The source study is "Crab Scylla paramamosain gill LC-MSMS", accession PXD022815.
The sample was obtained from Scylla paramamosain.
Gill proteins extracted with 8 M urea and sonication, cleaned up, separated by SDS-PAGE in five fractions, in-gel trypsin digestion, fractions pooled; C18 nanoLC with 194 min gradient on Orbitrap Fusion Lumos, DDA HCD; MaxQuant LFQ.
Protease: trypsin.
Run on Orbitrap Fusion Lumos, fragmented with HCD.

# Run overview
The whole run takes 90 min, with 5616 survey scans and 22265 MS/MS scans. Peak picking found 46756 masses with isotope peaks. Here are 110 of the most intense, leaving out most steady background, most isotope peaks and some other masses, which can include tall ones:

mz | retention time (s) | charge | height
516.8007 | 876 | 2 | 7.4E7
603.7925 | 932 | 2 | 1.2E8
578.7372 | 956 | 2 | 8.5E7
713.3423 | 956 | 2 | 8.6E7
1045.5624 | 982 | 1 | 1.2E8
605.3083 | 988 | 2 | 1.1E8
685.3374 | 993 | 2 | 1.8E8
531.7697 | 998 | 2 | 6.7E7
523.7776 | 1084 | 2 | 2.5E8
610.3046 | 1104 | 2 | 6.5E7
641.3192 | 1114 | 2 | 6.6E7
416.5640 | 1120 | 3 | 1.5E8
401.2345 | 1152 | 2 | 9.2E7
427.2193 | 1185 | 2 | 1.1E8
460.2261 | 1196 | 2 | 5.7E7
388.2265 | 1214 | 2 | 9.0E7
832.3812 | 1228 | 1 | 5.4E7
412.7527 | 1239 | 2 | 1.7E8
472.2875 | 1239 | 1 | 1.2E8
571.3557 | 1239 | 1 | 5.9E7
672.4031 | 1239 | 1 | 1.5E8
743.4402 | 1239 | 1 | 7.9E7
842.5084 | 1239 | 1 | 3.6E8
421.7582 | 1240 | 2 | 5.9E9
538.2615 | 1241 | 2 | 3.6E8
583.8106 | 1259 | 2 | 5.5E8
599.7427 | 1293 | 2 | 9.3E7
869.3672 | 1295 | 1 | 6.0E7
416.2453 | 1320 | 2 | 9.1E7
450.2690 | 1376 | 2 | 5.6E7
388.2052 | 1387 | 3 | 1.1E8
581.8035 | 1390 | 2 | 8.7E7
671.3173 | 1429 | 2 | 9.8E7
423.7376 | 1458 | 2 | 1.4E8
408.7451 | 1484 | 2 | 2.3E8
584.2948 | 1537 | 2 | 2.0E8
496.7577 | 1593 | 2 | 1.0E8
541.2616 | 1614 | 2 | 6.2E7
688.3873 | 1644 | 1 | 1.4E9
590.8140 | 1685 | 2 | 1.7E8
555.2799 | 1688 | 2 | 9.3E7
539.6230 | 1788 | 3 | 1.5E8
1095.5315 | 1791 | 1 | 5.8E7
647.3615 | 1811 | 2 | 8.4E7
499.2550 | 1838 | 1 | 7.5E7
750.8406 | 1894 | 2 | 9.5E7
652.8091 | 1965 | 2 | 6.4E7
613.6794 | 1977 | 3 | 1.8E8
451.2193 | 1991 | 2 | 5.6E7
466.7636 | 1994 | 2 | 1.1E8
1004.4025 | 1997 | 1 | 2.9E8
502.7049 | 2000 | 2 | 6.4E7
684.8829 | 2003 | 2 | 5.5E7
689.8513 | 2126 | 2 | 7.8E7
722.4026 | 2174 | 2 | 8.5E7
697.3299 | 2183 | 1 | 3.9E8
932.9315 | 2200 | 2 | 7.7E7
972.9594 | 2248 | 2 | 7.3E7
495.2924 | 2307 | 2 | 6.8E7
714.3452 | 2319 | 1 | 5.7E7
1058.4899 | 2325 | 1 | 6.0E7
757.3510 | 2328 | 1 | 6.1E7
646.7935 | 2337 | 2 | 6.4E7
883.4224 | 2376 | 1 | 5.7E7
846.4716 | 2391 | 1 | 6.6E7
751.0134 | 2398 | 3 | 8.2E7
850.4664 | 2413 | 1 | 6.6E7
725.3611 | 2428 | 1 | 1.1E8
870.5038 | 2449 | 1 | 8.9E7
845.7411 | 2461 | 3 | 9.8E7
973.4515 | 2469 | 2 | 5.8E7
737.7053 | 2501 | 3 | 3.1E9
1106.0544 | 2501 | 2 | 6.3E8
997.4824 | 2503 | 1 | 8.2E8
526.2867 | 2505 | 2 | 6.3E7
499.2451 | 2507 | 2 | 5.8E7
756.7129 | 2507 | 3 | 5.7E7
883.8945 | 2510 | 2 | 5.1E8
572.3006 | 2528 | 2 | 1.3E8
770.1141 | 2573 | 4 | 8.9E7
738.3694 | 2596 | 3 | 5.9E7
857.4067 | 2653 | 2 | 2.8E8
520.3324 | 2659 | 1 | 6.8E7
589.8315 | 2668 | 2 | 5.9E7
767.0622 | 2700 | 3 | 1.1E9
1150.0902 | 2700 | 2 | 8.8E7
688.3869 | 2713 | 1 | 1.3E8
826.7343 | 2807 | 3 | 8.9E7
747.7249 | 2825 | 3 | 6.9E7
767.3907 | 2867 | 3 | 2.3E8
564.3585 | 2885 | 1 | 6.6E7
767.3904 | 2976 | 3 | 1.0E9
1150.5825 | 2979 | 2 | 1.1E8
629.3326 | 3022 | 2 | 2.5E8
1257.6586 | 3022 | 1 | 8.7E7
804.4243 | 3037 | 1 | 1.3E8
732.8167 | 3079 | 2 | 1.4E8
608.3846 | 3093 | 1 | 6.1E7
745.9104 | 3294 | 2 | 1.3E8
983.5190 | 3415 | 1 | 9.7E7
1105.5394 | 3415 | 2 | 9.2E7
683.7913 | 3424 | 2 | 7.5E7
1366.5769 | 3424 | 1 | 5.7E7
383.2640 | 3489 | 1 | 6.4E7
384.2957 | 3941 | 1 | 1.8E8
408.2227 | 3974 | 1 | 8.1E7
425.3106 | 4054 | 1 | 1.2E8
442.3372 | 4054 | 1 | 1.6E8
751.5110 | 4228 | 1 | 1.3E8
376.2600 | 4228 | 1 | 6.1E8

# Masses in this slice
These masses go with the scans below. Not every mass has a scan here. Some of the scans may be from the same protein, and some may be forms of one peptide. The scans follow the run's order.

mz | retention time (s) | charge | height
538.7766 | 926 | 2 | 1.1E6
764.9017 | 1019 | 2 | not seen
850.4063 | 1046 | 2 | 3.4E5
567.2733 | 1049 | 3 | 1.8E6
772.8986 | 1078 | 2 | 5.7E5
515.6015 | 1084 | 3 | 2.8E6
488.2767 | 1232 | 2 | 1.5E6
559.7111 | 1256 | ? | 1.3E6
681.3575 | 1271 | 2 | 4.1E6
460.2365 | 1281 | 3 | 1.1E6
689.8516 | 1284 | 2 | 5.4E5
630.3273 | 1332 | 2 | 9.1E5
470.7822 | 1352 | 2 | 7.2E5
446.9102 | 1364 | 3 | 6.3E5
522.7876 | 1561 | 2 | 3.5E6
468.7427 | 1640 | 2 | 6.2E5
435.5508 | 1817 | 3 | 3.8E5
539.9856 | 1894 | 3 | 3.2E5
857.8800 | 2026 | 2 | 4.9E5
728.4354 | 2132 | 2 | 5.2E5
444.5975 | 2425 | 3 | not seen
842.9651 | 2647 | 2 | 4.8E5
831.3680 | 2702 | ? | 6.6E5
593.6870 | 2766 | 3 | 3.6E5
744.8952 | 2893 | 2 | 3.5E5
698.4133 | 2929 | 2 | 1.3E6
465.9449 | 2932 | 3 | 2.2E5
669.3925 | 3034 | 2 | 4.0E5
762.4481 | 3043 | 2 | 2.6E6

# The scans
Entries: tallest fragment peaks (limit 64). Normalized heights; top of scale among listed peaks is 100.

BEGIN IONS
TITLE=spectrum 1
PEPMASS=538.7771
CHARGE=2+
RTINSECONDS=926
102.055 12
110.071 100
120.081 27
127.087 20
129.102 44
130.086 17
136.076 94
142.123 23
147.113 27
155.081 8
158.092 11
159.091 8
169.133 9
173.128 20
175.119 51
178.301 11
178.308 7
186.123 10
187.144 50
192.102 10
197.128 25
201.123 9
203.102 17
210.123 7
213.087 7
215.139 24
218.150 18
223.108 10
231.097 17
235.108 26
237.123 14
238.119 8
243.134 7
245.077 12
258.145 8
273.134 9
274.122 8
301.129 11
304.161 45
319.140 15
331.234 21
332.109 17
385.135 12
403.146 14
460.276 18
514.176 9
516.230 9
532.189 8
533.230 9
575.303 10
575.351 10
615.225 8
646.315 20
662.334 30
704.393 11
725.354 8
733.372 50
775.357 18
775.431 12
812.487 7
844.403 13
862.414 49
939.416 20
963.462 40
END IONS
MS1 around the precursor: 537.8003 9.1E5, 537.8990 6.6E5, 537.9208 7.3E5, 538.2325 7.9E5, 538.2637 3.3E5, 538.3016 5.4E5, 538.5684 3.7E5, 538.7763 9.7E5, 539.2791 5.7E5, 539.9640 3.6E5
Proposed peptide: ITEASDELAK
Match probability: 99%
Source protein: ADP-ribosylation factor (O3P69_005139, A0AAW0UC75)
Ions assigned: imm. E (102.06); y1-H2O (129.10); y1-NH3 (130.09); y1 (147.11); a2 (187.14); b2-H2O (197.13); y2-NH3 (201.12); b2 (215.14); y2 (218.15); y3 (331.23); internal SDE (332.11); internal EASD (403.15); y4 (460.28); y5 (575.30); y6 (662.33); y7 (733.37); y8-H2O (844.40); y8 (862.41); y9 (963.46)

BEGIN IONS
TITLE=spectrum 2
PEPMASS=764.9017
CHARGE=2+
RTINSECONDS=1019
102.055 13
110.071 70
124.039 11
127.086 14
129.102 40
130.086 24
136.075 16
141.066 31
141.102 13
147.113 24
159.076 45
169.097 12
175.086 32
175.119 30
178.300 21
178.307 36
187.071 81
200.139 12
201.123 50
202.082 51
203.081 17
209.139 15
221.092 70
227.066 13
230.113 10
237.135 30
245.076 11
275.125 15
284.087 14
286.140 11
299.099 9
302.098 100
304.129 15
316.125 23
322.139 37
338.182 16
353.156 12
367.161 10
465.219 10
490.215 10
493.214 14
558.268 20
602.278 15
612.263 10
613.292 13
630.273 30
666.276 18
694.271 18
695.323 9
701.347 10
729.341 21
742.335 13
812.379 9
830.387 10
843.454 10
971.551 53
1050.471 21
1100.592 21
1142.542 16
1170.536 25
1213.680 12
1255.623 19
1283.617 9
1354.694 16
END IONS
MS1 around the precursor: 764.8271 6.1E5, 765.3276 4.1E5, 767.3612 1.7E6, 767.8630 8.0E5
Proposed peptide: SNNIEPTREELVK
Match probability: 99%
Source protein: Profilin (O3P69_006593, A0AAW0U484)
Ions assigned: imm. E (102.06); y1-H2O (129.10); y1-NH3 (130.09); y1 (147.11); b2 (202.08); b3-NH3 (299.10); b3 (316.13); y8 (971.55); y9 (1100.59); a10 (1142.54); b10 (1170.54); y10 (1213.68); a11 (1255.62); b11 (1283.62)

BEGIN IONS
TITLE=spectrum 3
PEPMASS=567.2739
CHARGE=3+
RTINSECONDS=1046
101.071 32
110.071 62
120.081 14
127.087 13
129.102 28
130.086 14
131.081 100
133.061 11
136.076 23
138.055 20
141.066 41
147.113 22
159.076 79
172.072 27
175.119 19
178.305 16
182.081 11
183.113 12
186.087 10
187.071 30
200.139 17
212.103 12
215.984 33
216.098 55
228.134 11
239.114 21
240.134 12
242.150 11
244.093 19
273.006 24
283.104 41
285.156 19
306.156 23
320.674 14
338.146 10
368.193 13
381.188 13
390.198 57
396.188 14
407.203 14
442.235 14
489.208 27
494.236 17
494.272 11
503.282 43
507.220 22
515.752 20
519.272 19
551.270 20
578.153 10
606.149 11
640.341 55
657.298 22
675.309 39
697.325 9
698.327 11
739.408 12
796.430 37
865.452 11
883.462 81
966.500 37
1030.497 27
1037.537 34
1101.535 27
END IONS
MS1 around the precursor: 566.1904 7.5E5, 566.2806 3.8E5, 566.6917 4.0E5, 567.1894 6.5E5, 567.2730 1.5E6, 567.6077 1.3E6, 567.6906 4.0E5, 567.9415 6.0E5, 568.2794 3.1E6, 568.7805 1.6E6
Proposed peptide: ADQGNLAM(+15.99)SGVHIGGEK
Match probability: 99%
Source protein: Profilin (O3P69_006593, A0AAW0U484)
Ions assigned: imm. Q (101.07); imm. H (110.07); y1-H2O (129.10); y1-NH3 (130.09); y1 (147.11); a2 (159.08); internal GN (172.07); internal QG (186.09); b2 (187.07); internal NL-CO (200.14); internal DQ-CO (216.10); internal NL (228.13); internal DQ (244.09); internal GNL (285.16); y6 2+ (320.67); internal SGVH (381.19); y4 (390.20); y9 2+ (442.24); y5 (503.28); y10 2+ (515.75); y11-CH4SO 2+ (519.27); y11 2+ (551.27); y6 (640.34); y7 (739.41); y8 (796.43); y9-H2O (865.45); y9 (883.46); y10-CH4SO (966.50); y10 (1030.50); y11-CH4SO (1037.54); y11 (1101.54)

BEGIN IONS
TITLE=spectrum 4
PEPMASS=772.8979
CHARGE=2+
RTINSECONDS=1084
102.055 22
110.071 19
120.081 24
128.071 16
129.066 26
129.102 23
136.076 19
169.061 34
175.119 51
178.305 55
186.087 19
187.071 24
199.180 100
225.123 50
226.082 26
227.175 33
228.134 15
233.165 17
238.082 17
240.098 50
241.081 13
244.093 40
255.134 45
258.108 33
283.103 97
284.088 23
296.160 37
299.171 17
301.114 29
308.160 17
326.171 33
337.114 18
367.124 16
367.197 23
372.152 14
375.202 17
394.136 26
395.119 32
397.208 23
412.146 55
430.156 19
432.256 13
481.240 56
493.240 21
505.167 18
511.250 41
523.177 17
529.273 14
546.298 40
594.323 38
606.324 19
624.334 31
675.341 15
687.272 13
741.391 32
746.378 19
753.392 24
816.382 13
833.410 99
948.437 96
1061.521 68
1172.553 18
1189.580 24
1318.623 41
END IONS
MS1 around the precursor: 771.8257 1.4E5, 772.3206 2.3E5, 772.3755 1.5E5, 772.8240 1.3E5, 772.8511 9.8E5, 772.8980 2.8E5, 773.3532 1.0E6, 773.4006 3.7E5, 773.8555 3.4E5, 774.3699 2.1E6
Proposed peptide: LIEQLDSAENKER
Match probability: 99%
Source protein: N-myc downstream regulated (O3P69_004730, A0AAW0UAY8)
Ions assigned: imm. E (102.06); y1 (175.12); a2 (199.18); b2 (227.18); y3 (432.26); y4-NH3 (529.27); y4 (546.30); y5 (675.34); y6 (746.38); y7-NH3 (816.38); y7 (833.41); y8 (948.44); y9 (1061.52); y10-NH3 (1172.55); y10 (1189.58); y11 (1318.62)

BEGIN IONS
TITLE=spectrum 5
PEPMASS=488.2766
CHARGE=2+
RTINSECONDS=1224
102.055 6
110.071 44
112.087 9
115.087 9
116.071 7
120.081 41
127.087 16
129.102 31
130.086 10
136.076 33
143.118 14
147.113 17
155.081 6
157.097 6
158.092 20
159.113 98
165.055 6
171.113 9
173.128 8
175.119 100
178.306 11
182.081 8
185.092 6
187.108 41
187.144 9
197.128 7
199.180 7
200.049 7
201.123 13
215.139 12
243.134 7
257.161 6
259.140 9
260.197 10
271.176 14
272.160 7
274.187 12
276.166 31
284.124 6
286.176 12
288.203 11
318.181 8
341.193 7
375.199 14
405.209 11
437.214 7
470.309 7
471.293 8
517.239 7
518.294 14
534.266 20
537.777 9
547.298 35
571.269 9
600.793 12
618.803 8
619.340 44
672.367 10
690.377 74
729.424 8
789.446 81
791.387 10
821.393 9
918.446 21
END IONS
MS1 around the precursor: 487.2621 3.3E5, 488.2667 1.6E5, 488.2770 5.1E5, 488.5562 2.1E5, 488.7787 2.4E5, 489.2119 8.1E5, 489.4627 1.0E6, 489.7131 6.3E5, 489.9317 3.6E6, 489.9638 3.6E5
Proposed peptide: SVVATLETR
Match probability: 99%
Source protein: Large ribosomal subunit protein uL13 (O3P69_018424, A0AAW0T107)
Ions assigned: imm. E (102.06); imm. R-NH3 (112.09); internal VA-CO (143.12); y1-NH3 (158.09); a2 (159.11); internal VA (171.11); y1 (175.12); b2 (187.11); internal TL-CO (187.14); internal TL-H2O (197.13); internal TL (215.14); internal LE (243.13); y2-NH3 (259.14); internal VAT (272.16); y2 (276.17); b3 (286.18); y3 (405.21); y4 (518.29); y5 (619.34); y6-H2O (672.37); y6 (690.38); y7 (789.45)

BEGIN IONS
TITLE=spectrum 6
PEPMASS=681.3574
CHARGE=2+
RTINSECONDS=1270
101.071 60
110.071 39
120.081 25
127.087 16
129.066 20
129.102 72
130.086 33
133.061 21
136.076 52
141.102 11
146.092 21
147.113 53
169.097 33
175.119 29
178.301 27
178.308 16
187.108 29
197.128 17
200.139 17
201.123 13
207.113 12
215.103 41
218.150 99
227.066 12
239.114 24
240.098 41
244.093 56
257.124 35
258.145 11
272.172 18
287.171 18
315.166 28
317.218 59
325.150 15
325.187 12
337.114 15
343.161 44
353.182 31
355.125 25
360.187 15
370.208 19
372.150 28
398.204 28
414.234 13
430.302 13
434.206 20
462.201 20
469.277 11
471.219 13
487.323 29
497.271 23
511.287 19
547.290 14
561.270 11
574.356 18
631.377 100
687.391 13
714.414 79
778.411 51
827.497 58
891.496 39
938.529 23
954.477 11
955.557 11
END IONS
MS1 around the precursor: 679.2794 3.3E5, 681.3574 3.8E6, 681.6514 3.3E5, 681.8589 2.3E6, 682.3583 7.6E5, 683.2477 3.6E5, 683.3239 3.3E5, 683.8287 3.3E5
Proposed peptide: VDQQLM(+15.99)GSGLVAK
Match probability: 99%
Source protein: Profilin (O3P69_006593, A0AAW0U484)
Ions assigned: imm. Q (101.07); y1-H2O (129.10); y1-NH3 (130.09); y1 (147.11); a2 (187.11); y2-H2O (200.14); y2-NH3 (201.12); b2 (215.10); y2 (218.15); internal SGL (258.15); a3 (315.17); y3 (317.22); b3-H2O (325.15); b3 (343.16); internal QQL (370.21); internal DQQ (372.15); y4 (430.30); b4 (471.22); y5 (487.32); y6 (574.36); y7 (631.38); y8-CH4SO (714.41); y8 (778.41); y9-CH4SO (827.50); y9 (891.50); y10-CH4SO (955.56)

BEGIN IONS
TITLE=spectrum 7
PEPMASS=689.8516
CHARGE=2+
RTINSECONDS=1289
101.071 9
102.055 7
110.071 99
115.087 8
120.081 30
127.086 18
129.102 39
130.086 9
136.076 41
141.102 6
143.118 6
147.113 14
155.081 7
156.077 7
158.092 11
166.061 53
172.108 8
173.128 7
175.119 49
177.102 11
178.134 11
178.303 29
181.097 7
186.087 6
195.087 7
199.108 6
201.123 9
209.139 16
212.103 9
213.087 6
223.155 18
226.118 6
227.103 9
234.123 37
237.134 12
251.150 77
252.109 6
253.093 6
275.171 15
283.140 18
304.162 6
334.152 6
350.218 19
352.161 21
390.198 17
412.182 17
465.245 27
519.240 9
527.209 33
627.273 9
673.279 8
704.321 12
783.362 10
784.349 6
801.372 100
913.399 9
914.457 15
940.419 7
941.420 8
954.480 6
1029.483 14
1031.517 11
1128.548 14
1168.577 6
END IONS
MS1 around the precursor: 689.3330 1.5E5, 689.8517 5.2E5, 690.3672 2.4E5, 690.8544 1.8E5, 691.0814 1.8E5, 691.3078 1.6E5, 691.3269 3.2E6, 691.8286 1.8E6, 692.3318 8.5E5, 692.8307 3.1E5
Proposed peptide: IHVDIPGQEDGAK
Match probability: 99%
Source protein: N-myc downstream regulated (O3P69_004730, A0AAW0UAY8)
Ions assigned: imm. Q (101.07); imm. E (102.06); imm. H (110.07); internal PG-CO (127.09); y1-H2O (129.10); y1-NH3 (130.09); y1 (147.11); internal PG (155.08); internal GQ-CO (158.09); internal GQ (186.09); y2-NH3 (201.12); internal HV-CO (209.14); a2 (223.16); internal HV (237.13); b2 (251.15); y3 (275.17); internal PGQ (283.14); b3 (350.22); internal HVD (352.16); y4 (390.20); internal PGQE (412.18); b4 (465.25); y5 (519.24); internal PGQED (527.21); y7 (704.32); y8-H2O (783.36); y8-NH3 (784.35); y8 (801.37); y9 (914.46); y10 (1029.48); y11 (1128.55)

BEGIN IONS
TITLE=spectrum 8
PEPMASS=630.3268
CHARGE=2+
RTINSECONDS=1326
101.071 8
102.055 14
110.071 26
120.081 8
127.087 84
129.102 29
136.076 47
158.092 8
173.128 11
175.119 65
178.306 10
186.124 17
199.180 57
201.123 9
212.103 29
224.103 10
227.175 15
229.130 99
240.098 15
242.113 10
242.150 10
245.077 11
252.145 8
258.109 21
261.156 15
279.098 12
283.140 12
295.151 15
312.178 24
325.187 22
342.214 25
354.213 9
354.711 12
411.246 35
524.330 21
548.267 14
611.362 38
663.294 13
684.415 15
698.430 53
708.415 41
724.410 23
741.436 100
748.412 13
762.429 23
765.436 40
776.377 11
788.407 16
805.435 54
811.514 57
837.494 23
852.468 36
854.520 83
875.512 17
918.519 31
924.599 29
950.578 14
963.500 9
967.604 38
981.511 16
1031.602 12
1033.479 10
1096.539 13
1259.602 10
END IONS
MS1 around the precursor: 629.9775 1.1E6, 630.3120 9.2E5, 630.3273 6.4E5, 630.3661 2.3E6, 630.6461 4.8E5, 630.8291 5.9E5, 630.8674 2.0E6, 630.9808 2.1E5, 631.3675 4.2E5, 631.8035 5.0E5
Compared with scan 4, this peptide measures about 285.14 Da lighter. Shared peaks include scan 4's b2. Moved by the same mass: that scan's y4 to 261.16 (y2 here), y7 to 548.27 (y5 here), y8 to 663.29 (y6 here), y9 to 776.38 (y7 here), y11 to 1033.48 (y9 here).
Proposed peptide: LIEQLDSAENK
Match probability: 90%
Source protein: N-myc downstream regulated (O3P69_004730, A0AAW0UAY8)
Ions assigned: imm. Q (101.07); imm. E (102.06); y1-H2O (129.10); a2 (199.18); b2 (227.18); y2 (261.16); y5 (548.27); y6 (663.29); y7 (776.38); y9 (1033.48)

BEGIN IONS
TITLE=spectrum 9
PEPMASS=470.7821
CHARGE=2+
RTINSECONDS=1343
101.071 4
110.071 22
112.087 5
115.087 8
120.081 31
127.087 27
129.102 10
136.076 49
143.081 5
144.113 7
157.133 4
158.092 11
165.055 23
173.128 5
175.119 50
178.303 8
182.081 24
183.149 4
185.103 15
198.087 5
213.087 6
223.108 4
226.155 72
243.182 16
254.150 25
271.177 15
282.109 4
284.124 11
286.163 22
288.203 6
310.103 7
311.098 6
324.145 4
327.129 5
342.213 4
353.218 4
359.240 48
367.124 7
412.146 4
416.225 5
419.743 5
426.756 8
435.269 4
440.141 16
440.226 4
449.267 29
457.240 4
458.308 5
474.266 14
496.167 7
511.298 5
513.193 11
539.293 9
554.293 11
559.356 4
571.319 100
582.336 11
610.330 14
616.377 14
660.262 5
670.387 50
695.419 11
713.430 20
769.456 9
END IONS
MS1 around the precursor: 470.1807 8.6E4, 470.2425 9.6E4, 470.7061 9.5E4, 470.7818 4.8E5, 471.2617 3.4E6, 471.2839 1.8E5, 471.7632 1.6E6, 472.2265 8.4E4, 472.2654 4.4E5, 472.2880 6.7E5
Proposed peptide: K(+43.01)VVPDALR
Match probability: 65%
Also possible: (+43.01)-KVVPDALR - 25%
Source protein: Large ribosomal subunit protein uL13 (O3P69_018424, A0AAW0T107)
Ions assigned under the best match: imm. R-NH3 (112.09); a1 (144.11); y1-NH3 (158.09); y1 (175.12); internal PD (213.09); a2 (243.18); b2-NH3 (254.15); b2 (271.18); internal PDA (284.12); y5 2+ (286.16); y2 (288.20); y3-NH3 (342.21); b3-NH3 (353.22); y3 (359.24); y4-NH3 (457.24); y4 (474.27); y5-NH3 (554.29); y5 (571.32); y6 (670.39); y7 (769.46)

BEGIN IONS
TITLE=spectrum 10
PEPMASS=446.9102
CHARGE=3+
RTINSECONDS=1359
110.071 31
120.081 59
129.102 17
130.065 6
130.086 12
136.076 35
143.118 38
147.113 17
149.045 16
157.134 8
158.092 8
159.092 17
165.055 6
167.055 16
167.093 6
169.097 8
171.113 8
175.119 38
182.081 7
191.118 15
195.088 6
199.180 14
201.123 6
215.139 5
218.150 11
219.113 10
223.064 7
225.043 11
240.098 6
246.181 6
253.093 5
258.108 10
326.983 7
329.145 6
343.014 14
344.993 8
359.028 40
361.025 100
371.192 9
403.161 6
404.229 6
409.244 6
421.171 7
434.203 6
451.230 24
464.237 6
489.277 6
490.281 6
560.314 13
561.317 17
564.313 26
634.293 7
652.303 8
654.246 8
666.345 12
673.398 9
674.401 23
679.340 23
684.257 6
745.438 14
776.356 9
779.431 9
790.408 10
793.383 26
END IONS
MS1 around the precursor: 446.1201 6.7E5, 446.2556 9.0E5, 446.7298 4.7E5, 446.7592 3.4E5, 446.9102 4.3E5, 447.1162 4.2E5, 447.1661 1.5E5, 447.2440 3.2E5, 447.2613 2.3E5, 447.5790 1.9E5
Proposed peptide: AVIAGHDGTLWAK
Match probability: 99%
Source protein: Profilin (O3P69_006593, A0AAW0U484)
Ions assigned: imm. H (110.07); y1-H2O (129.10); y1-NH3 (130.09); a2 (143.12); y1 (147.11); imm. W (159.09); b2 (171.11); y2-NH3 (201.12); y2 (218.15); y3 (404.23); y8 2+ (464.24); y7 (790.41)

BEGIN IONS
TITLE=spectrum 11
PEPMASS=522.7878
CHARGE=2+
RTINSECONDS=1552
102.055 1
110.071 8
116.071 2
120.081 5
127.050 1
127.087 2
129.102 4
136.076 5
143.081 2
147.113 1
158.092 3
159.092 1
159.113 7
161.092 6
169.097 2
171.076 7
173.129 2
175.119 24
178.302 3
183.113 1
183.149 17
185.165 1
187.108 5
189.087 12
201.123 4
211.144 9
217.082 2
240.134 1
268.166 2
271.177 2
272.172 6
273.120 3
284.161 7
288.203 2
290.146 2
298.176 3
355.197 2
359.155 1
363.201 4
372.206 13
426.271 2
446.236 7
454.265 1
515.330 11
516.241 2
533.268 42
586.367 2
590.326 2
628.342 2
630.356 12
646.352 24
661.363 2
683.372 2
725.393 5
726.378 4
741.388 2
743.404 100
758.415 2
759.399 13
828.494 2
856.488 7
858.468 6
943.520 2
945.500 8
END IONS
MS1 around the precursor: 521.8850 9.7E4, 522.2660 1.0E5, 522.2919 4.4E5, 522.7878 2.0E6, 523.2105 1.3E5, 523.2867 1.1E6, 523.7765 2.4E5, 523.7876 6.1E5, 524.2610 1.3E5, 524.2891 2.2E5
Proposed peptide: TSLPLSGVDR
Match probability: 99%
Source protein: N-myc downstream regulated (O3P69_004730, A0AAW0UAY8)
Ions assigned: y1-NH3 (158.09); a2 (161.09); b2-H2O (171.08); internal SL-CO (173.13); y1 (175.12); internal SL-H2O (183.11); internal LP-CO (183.15); b2 (189.09); internal SL (201.12); internal LP (211.14); y2-NH3 (273.12); b3-H2O (284.16); y2 (290.15); internal SLP (298.18); internal PLSG (355.20); internal SGVD (359.16); y7-H2O 2+ (363.20); y7 2+ (372.21); y4 (446.24); internal PLSGV (454.27); y5-NH3 (516.24); y5 (533.27); y6-H2O (628.34); y6 (646.35); y7-H2O (725.39); y7-NH3 (726.38); y7 (743.40); y8 (856.49); y9 (943.52)

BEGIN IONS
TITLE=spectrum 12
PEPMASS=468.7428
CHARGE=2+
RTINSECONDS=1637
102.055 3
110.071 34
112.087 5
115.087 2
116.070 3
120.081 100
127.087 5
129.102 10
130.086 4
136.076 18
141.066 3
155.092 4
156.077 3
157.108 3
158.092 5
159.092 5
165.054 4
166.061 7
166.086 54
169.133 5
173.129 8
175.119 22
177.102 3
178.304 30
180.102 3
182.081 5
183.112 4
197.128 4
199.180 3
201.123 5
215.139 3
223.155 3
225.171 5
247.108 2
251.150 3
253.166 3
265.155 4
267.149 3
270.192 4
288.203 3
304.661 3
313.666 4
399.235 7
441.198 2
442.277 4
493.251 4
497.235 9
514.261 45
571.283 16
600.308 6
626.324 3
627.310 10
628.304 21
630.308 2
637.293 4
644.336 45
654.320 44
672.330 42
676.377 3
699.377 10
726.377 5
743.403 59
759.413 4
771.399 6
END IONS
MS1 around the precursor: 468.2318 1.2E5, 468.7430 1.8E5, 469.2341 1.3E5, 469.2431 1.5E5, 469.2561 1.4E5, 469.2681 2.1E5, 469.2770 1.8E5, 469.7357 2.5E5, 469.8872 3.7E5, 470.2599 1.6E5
Proposed peptide: RLEDGTVF
Match probability: 99%
Source protein: Uncharacterized protein (O3P69_006335, A0AAW0U1Y2)
Ions assigned: imm. E (102.06); imm. R-NH3 (112.09); imm. F (120.08); y1 (166.09); internal TV-CO (173.13); internal TV-H2O (183.11); internal TV (201.12); b2-NH3 (253.17); y2 (265.16); b2 (270.19); b3 (399.24); b4-NH3 (497.24); b4 (514.26); b5 (571.28); a6 (644.34); b6-H2O (654.32); b6 (672.33); a7 (743.40); b7 (771.40)

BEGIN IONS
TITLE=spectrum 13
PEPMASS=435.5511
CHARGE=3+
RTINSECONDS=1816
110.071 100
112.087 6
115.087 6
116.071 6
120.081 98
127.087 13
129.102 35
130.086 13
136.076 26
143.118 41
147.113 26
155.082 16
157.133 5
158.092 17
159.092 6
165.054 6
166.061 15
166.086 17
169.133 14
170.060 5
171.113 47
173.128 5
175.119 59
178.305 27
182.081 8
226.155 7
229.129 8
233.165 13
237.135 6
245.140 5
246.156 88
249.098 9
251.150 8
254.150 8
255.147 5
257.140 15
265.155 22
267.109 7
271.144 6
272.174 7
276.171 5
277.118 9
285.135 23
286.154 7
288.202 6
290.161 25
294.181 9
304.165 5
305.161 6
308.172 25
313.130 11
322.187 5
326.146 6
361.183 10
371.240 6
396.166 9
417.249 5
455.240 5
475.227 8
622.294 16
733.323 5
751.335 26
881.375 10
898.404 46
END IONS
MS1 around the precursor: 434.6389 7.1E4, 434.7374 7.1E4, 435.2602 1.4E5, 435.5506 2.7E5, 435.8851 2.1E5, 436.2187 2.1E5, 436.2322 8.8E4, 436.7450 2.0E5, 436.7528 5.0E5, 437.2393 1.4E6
Proposed peptide: VGIHFEFNDAR
Match probability: 99%
Source protein: Tropomodulin (O3P69_016423, A0AAW0TEB7)
Ions assigned: imm. H (110.07); imm. R-NH3 (112.09); imm. F (120.08); a2 (129.10); internal GI-CO (143.12); y1-NH3 (158.09); internal GI (171.11); y1 (175.12); y2-NH3 (229.13); y2 (246.16); internal IH (251.15); internal HF-CO (257.14); internal FE (277.12); internal HF (285.14); internal GIH (308.17); y3 (361.18); internal GIHF (455.24); y4 (475.23); y5 (622.29); y6-H2O (733.32); y6 (751.34); y7-NH3 (881.38); y7 (898.40)

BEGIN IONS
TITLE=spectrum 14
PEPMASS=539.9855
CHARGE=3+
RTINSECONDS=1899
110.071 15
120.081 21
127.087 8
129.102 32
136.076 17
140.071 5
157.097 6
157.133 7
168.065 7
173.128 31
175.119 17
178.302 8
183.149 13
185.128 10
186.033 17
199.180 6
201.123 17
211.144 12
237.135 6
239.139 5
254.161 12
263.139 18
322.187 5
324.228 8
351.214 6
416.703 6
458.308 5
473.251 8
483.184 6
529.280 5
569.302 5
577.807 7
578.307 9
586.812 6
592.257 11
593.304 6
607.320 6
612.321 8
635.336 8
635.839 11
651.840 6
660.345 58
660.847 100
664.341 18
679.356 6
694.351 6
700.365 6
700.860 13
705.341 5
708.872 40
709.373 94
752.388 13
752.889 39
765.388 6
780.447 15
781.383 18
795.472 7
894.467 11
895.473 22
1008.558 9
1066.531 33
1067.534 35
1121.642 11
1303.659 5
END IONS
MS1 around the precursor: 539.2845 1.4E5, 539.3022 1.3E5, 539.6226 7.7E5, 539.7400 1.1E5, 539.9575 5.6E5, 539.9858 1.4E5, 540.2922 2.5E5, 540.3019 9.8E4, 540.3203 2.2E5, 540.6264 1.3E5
Proposed peptide: SAKPILIDGAGHLLGR
Match probability: 90%
Source protein: Large ribosomal subunit protein uL13 (O3P69_018424, A0AAW0T107)
Ions assigned: imm. H (110.07); y1 (175.12); y4 (458.31); y8 (780.45); y9 (895.47); y10 (1008.56); y11 (1121.64)

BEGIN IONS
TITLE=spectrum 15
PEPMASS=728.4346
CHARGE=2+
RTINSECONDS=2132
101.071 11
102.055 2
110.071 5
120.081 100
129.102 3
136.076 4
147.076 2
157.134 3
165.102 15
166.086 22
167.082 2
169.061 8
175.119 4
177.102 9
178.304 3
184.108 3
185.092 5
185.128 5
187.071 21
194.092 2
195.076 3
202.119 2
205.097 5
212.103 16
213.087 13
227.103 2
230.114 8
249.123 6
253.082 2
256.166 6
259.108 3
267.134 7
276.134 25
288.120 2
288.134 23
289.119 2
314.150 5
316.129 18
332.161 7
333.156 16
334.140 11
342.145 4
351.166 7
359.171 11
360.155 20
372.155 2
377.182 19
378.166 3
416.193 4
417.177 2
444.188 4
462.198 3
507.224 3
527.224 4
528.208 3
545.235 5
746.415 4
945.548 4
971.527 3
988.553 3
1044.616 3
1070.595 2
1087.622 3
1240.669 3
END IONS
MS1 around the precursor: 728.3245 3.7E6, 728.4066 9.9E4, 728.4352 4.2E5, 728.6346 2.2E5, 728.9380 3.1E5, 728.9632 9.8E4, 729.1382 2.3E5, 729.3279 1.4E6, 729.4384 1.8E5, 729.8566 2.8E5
Proposed peptide: LAALVSSVEAALRR
Match probability: 50%
Also possible: LAAIVAK(+43.01)TTLAGQR - 25%
Ions assigned under the best match: imm. E (102.06); a2 (157.13); y1 (175.12); b2 (185.13); b3 (256.17); y9-NH3 (971.53); y9 (988.55); y10-NH3 (1070.60); y10 (1087.62)

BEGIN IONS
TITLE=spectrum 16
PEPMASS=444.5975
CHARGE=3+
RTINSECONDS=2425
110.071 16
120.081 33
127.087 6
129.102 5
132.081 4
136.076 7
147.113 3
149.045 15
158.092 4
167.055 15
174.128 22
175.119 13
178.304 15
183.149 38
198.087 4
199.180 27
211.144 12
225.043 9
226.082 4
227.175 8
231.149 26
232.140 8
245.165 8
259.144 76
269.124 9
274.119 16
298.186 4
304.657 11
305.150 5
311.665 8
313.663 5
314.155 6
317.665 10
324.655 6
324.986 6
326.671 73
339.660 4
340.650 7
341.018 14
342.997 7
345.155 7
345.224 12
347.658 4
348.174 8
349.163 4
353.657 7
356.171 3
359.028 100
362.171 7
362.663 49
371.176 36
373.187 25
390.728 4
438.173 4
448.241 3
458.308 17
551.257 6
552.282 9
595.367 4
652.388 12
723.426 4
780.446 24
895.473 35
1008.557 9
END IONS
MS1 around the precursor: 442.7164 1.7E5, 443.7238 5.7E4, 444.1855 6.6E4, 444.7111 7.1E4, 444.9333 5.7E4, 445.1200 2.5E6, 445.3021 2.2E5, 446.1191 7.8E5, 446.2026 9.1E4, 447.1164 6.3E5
Against scan 14, the neutral mass is about 286.16 Da lighter. Shared peaks include that scan's y1, y4, y8, y9 and y10.
Proposed peptide: PILIDGAGHLLGR
Match probability: 99%
Source protein: Large ribosomal subunit protein uL13 (O3P69_018424, A0AAW0T107)
Ions assigned: imm. H (110.07); y1-NH3 (158.09); y1 (175.12); a2 (183.15); b2 (211.14); y2 (232.14); y5 2+ (298.19); y3 (345.22); y8 2+ (390.73); y9 2+ (448.24); y4 (458.31); y5 (595.37); y6 (652.39); y7 (723.43); y8 (780.45); y9 (895.47); y10 (1008.56)

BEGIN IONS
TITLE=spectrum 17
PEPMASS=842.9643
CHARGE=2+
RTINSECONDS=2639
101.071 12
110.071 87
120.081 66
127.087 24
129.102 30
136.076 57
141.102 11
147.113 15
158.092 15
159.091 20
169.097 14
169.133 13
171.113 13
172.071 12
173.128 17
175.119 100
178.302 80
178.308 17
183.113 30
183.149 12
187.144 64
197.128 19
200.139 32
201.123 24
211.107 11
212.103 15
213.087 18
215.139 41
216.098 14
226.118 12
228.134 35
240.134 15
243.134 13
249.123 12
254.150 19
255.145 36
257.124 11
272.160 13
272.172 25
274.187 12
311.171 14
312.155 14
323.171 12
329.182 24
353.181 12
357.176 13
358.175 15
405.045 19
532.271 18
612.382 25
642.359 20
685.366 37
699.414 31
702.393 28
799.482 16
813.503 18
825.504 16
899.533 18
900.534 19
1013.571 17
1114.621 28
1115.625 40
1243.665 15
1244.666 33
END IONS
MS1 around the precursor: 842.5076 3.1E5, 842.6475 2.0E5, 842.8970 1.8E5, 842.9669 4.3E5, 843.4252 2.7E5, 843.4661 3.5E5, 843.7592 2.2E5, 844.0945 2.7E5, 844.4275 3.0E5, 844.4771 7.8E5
Proposed peptide: TLNLETNSISPAGIVR
Match probability: 99%
Source protein: Tropomodulin (O3P69_016423, A0AAW0TEB7)
Ions assigned: y1-NH3 (158.09); y1 (175.12); a2 (187.14); b2-H2O (197.13); b2 (215.14); internal PAG (226.12); y2 (274.19); b3-H2O (311.17); b3-NH3 (312.16); b3 (329.18); internal NLE (357.18); y6 (612.38); y7 (699.41); y9 (899.53); y9 isotope (900.53); y10 (1013.57); y11 (1114.62); y12 (1243.67)

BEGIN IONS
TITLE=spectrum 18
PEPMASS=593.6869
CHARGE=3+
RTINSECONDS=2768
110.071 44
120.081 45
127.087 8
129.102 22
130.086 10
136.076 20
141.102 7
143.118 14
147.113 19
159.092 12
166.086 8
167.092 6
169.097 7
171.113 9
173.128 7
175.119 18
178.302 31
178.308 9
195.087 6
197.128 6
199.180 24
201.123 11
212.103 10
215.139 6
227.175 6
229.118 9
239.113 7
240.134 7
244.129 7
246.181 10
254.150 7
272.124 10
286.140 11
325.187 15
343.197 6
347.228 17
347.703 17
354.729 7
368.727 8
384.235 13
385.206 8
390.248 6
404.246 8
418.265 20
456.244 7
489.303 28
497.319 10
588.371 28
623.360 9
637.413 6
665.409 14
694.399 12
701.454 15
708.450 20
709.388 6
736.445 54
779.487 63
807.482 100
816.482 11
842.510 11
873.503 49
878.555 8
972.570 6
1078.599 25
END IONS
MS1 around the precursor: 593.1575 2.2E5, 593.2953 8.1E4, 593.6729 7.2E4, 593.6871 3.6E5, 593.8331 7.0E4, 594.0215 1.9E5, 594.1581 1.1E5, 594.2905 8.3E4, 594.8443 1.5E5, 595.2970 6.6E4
Proposed peptide: LNRLPAAAVGDIVAATVK
Match probability: 99%
Source protein: Large ribosomal subunit protein uL14 (O3P69_015865, A0AAW0T914)
Ions assigned: y1-H2O (129.10); y1-NH3 (130.09); internal PA-CO (141.10); internal AV-CO (143.12); y1 (147.11); internal PA (169.10); internal AV (171.11); y4-NH3 2+ (201.12); internal DI (229.12); internal PAA (240.13); internal AAT (244.13); y2 (246.18); internal VGD (272.12); internal GDI (286.14); internal VAAT (343.20); y3 (347.23); b7 2+ (368.73); b3 (384.24); internal VGDI (385.21); b8 2+ (404.25); y4 (418.27); y5 (489.30); b4 (497.32); y6 (588.37); a6 (637.41); b6 (665.41); y7 (701.45); a7 (708.45); b7 (736.45); a8 (779.49); b8 (807.48); y8 (816.48); y9 (873.50); y10 (972.57); b11 (1078.60)

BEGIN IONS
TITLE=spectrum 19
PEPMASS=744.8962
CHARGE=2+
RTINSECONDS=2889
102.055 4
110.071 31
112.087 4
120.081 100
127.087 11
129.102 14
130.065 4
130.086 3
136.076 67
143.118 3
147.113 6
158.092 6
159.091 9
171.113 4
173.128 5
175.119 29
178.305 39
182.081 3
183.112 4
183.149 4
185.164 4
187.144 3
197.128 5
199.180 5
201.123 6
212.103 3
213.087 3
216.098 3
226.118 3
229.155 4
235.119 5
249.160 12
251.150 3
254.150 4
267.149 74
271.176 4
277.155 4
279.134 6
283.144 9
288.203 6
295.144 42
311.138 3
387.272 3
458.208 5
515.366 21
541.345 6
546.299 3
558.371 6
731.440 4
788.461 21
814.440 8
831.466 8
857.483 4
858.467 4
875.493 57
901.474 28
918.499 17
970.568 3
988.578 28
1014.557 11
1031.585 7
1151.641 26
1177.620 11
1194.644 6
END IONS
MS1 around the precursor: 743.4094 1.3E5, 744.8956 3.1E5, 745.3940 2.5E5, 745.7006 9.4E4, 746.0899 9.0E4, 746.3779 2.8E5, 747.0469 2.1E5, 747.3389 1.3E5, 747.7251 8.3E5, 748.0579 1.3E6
Proposed peptide: unidentified

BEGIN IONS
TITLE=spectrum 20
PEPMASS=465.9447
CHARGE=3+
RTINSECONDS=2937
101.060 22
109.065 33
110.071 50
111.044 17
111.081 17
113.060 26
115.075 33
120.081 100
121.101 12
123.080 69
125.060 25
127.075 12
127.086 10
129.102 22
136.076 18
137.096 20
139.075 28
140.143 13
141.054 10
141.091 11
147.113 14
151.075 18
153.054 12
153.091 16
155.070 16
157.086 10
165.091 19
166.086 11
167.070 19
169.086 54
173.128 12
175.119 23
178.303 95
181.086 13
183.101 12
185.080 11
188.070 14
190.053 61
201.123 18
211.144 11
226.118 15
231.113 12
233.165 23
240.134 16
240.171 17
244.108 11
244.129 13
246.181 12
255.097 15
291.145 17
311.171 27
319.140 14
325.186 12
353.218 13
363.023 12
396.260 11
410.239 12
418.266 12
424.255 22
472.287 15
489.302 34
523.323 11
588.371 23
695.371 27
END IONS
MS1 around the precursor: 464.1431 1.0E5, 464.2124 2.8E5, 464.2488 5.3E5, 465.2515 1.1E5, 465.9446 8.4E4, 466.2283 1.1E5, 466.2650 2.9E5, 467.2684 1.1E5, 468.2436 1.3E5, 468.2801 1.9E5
Against scan 18, the neutral mass is about 383.23 Da lighter. Shared peaks include that scan's y1, y2, y4, y5 and y6. Moved by the same mass: that scan's b7 to 353.22 (b4 here), b8 to 424.26 (b5 here), b11 to 695.37 (b8 here).
Proposed peptide: LPAAAVGDIVAATVK
Match probability: 90%
Source protein: Large ribosomal subunit protein uL14 (O3P69_015865, A0AAW0T914)
Ions assigned: y1-H2O (129.10); y1 (147.11); y4-NH3 2+ (201.12); b2 (211.14); y2 (246.18); b4 (353.22); a5 (396.26); y4 (418.27); b5 (424.26); y5 (489.30); b6 (523.32); y6 (588.37); b8 (695.37)

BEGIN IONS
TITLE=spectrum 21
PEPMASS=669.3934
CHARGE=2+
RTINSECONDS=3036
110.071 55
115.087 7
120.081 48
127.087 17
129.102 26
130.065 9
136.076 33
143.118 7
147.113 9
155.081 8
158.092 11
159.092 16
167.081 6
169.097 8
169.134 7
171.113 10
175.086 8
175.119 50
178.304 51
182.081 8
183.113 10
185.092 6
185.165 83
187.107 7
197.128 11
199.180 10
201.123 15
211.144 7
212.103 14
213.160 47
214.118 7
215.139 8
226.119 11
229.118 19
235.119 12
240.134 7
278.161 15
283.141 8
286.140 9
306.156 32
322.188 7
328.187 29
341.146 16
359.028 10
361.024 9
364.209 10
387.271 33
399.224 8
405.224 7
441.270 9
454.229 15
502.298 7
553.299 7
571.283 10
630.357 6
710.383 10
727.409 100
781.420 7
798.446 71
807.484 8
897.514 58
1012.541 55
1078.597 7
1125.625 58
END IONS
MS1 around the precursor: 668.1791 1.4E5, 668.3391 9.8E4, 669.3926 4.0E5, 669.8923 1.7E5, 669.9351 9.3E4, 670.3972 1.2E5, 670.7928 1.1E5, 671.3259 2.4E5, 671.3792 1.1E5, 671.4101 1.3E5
Proposed peptide: LVLDVAPQDLVR
Match probability: 99%
Source protein: Presequence protease, mitochondrial (O3P69_005966, A0AAW0U474)
Ions assigned: internal VA-CO (143.12); y1-NH3 (158.09); internal AP (169.10); internal VA (171.11); y1 (175.12); a2 (185.17); internal LD-CO (201.12); b2 (213.16); internal PQ (226.12); internal LD (229.12); internal DVA (286.14); internal VLD (328.19); internal PQD (341.15); y6 2+ (364.21); y3 (387.27); internal LDVA (399.22); b4 (441.27); internal PQDL (454.23); y4 (502.30); internal PQDLV (553.30); y5 (630.36); y6-NH3 (710.38); y6 (727.41); y7-NH3 (781.42); y7 (798.45); y8 (897.51); y9 (1012.54); y10 (1125.63)

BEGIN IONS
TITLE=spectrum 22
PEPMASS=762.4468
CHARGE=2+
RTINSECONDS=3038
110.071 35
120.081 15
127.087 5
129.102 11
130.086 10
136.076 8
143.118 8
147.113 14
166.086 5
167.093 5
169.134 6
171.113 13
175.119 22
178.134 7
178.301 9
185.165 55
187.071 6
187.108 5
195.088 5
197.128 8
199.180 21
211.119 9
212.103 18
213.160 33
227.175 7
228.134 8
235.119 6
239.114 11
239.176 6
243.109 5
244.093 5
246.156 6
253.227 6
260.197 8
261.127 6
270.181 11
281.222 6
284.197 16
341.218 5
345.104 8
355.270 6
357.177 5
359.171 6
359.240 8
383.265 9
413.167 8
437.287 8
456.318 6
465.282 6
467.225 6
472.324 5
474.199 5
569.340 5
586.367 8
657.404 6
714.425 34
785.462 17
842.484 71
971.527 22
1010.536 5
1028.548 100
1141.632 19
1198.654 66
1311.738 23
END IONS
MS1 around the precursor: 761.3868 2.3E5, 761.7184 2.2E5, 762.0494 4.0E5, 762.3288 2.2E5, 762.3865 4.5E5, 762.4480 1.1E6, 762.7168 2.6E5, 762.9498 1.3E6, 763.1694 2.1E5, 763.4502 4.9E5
Proposed peptide: LVIGLGEGAGANILAR
Match probability: 99%
Source protein: N-myc downstream regulated (O3P69_004730, A0AAW0UAY8)
Ions assigned: internal IG-CO (143.12); internal IG (171.11); y1 (175.12); a2 (185.17); internal GE (187.07); internal IL-CO (199.18); b2 (213.16); internal IL (227.18); internal NI (228.13); internal GAN (243.11); internal GEG (244.09); y2 (246.16); internal VIG (270.18); internal IGL (284.20); internal NIL (341.22); a4 (355.27); internal GLGE (357.18); y3 (359.24); b4 (383.27); y4 (472.32); y5-NH3 (569.34); y5 (586.37); y6 (657.40); y7 (714.43); y8 (785.46); y9 (842.48); y10 (971.53); y11-H2O (1010.54); y11 (1028.55); y12 (1141.63); y13 (1198.65); y14 (1311.74)

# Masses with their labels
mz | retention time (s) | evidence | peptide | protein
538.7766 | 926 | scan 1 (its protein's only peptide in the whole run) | ITEASDELAK | ADP-ribosylation factor (A0AAW0UC75) (rests on one peptide)
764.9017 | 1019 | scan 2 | SNNIEPTREELVK | Profilin (A0AAW0U484)
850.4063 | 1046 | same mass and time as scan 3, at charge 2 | ADQGNLAM(+15.99)SGVHIGGEK | Profilin (A0AAW0U484)
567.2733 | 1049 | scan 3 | ADQGNLAM(+15.99)SGVHIGGEK | Profilin (A0AAW0U484)
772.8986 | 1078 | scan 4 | LIEQLDSAENKER | N-myc downstream regulated (A0AAW0UAY8)
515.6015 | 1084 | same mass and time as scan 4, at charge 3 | LIEQLDSAENKER | N-myc downstream regulated (A0AAW0UAY8)
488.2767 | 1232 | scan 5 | SVVATLETR | Large ribosomal subunit protein uL13 (A0AAW0T107)
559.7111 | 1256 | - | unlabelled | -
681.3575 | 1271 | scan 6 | VDQQLM(+15.99)GSGLVAK | Profilin (A0AAW0U484)
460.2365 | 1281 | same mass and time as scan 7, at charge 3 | IHVDIPGQEDGAK | N-myc downstream regulated (A0AAW0UAY8)
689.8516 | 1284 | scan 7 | IHVDIPGQEDGAK | N-myc downstream regulated (A0AAW0UAY8)
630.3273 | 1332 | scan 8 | LIEQLDSAENK | N-myc downstream regulated (A0AAW0UAY8)
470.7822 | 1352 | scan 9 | K(+43.01)VVPDALR (site uncertain) | Large ribosomal subunit protein uL13 (A0AAW0T107)
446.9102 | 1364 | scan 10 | AVIAGHDGTLWAK | Profilin (A0AAW0U484)
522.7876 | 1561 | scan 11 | TSLPLSGVDR | N-myc downstream regulated (A0AAW0UAY8)
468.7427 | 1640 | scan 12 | RLEDGTVF | Uncharacterized protein (A0AAW0U1Y2)
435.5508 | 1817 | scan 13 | VGIHFEFNDAR | Tropomodulin (A0AAW0TEB7)
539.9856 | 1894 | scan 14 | SAKPILIDGAGHLLGR | Large ribosomal subunit protein uL13 (A0AAW0T107)
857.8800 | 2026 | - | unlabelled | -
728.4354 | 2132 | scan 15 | LAALVSSVEAALRR (uncertain) | -
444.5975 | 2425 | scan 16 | PILIDGAGHLLGR | Large ribosomal subunit protein uL13 (A0AAW0T107)
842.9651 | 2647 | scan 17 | TLNLETNSISPAGIVR | Tropomodulin (A0AAW0TEB7)
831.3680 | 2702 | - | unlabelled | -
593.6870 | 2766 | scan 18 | LNRLPAAAVGDIVAATVK | Large ribosomal subunit protein uL14 (A0AAW0T914)
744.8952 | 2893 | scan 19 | unlabelled | -
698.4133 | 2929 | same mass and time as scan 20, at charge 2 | LPAAAVGDIVAATVK | Large ribosomal subunit protein uL14 (A0AAW0T914)
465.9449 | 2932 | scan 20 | LPAAAVGDIVAATVK | Large ribosomal subunit protein uL14 (A0AAW0T914)
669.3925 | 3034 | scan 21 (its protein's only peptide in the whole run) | LVLDVAPQDLVR | Presequence protease, mitochondrial (A0AAW0U474) (rests on one peptide)
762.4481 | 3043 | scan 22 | LVIGLGEGAGANILAR | N-myc downstream regulated (A0AAW0UAY8)

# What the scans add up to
- Scans 2, 3, 6 and 10: 4 peptides of Profilin (O3P69_006593, A0AAW0U484). These scans cover residues 7-45 and 51-67 of its 126 residues.
- Scans 4, 7, 8, 11 and 22: 5 peptides of N-myc downstream regulated (O3P69_004730, A0AAW0UAY8). These scans cover residues 63-75, 104-119, 178-190 and 293-302 of its 346 residues.
- Scans 5, 9, 14 and 16: 4 peptides of Large ribosomal subunit protein uL13 (O3P69_018424, A0AAW0T107). These scans cover residues 5-20, 120-127 and 153-161 of its 206 residues.
- Scans 13 and 17: 2 peptides of Tropomodulin (O3P69_016423, A0AAW0TEB7). These scans cover residues 265-280 and 325-335 of its 428 residues.
- Scans 18 and 20: 2 peptides of Large ribosomal subunit protein uL14 (O3P69_015865, A0AAW0T914). These scans cover residues 49-66 of its 140 residues.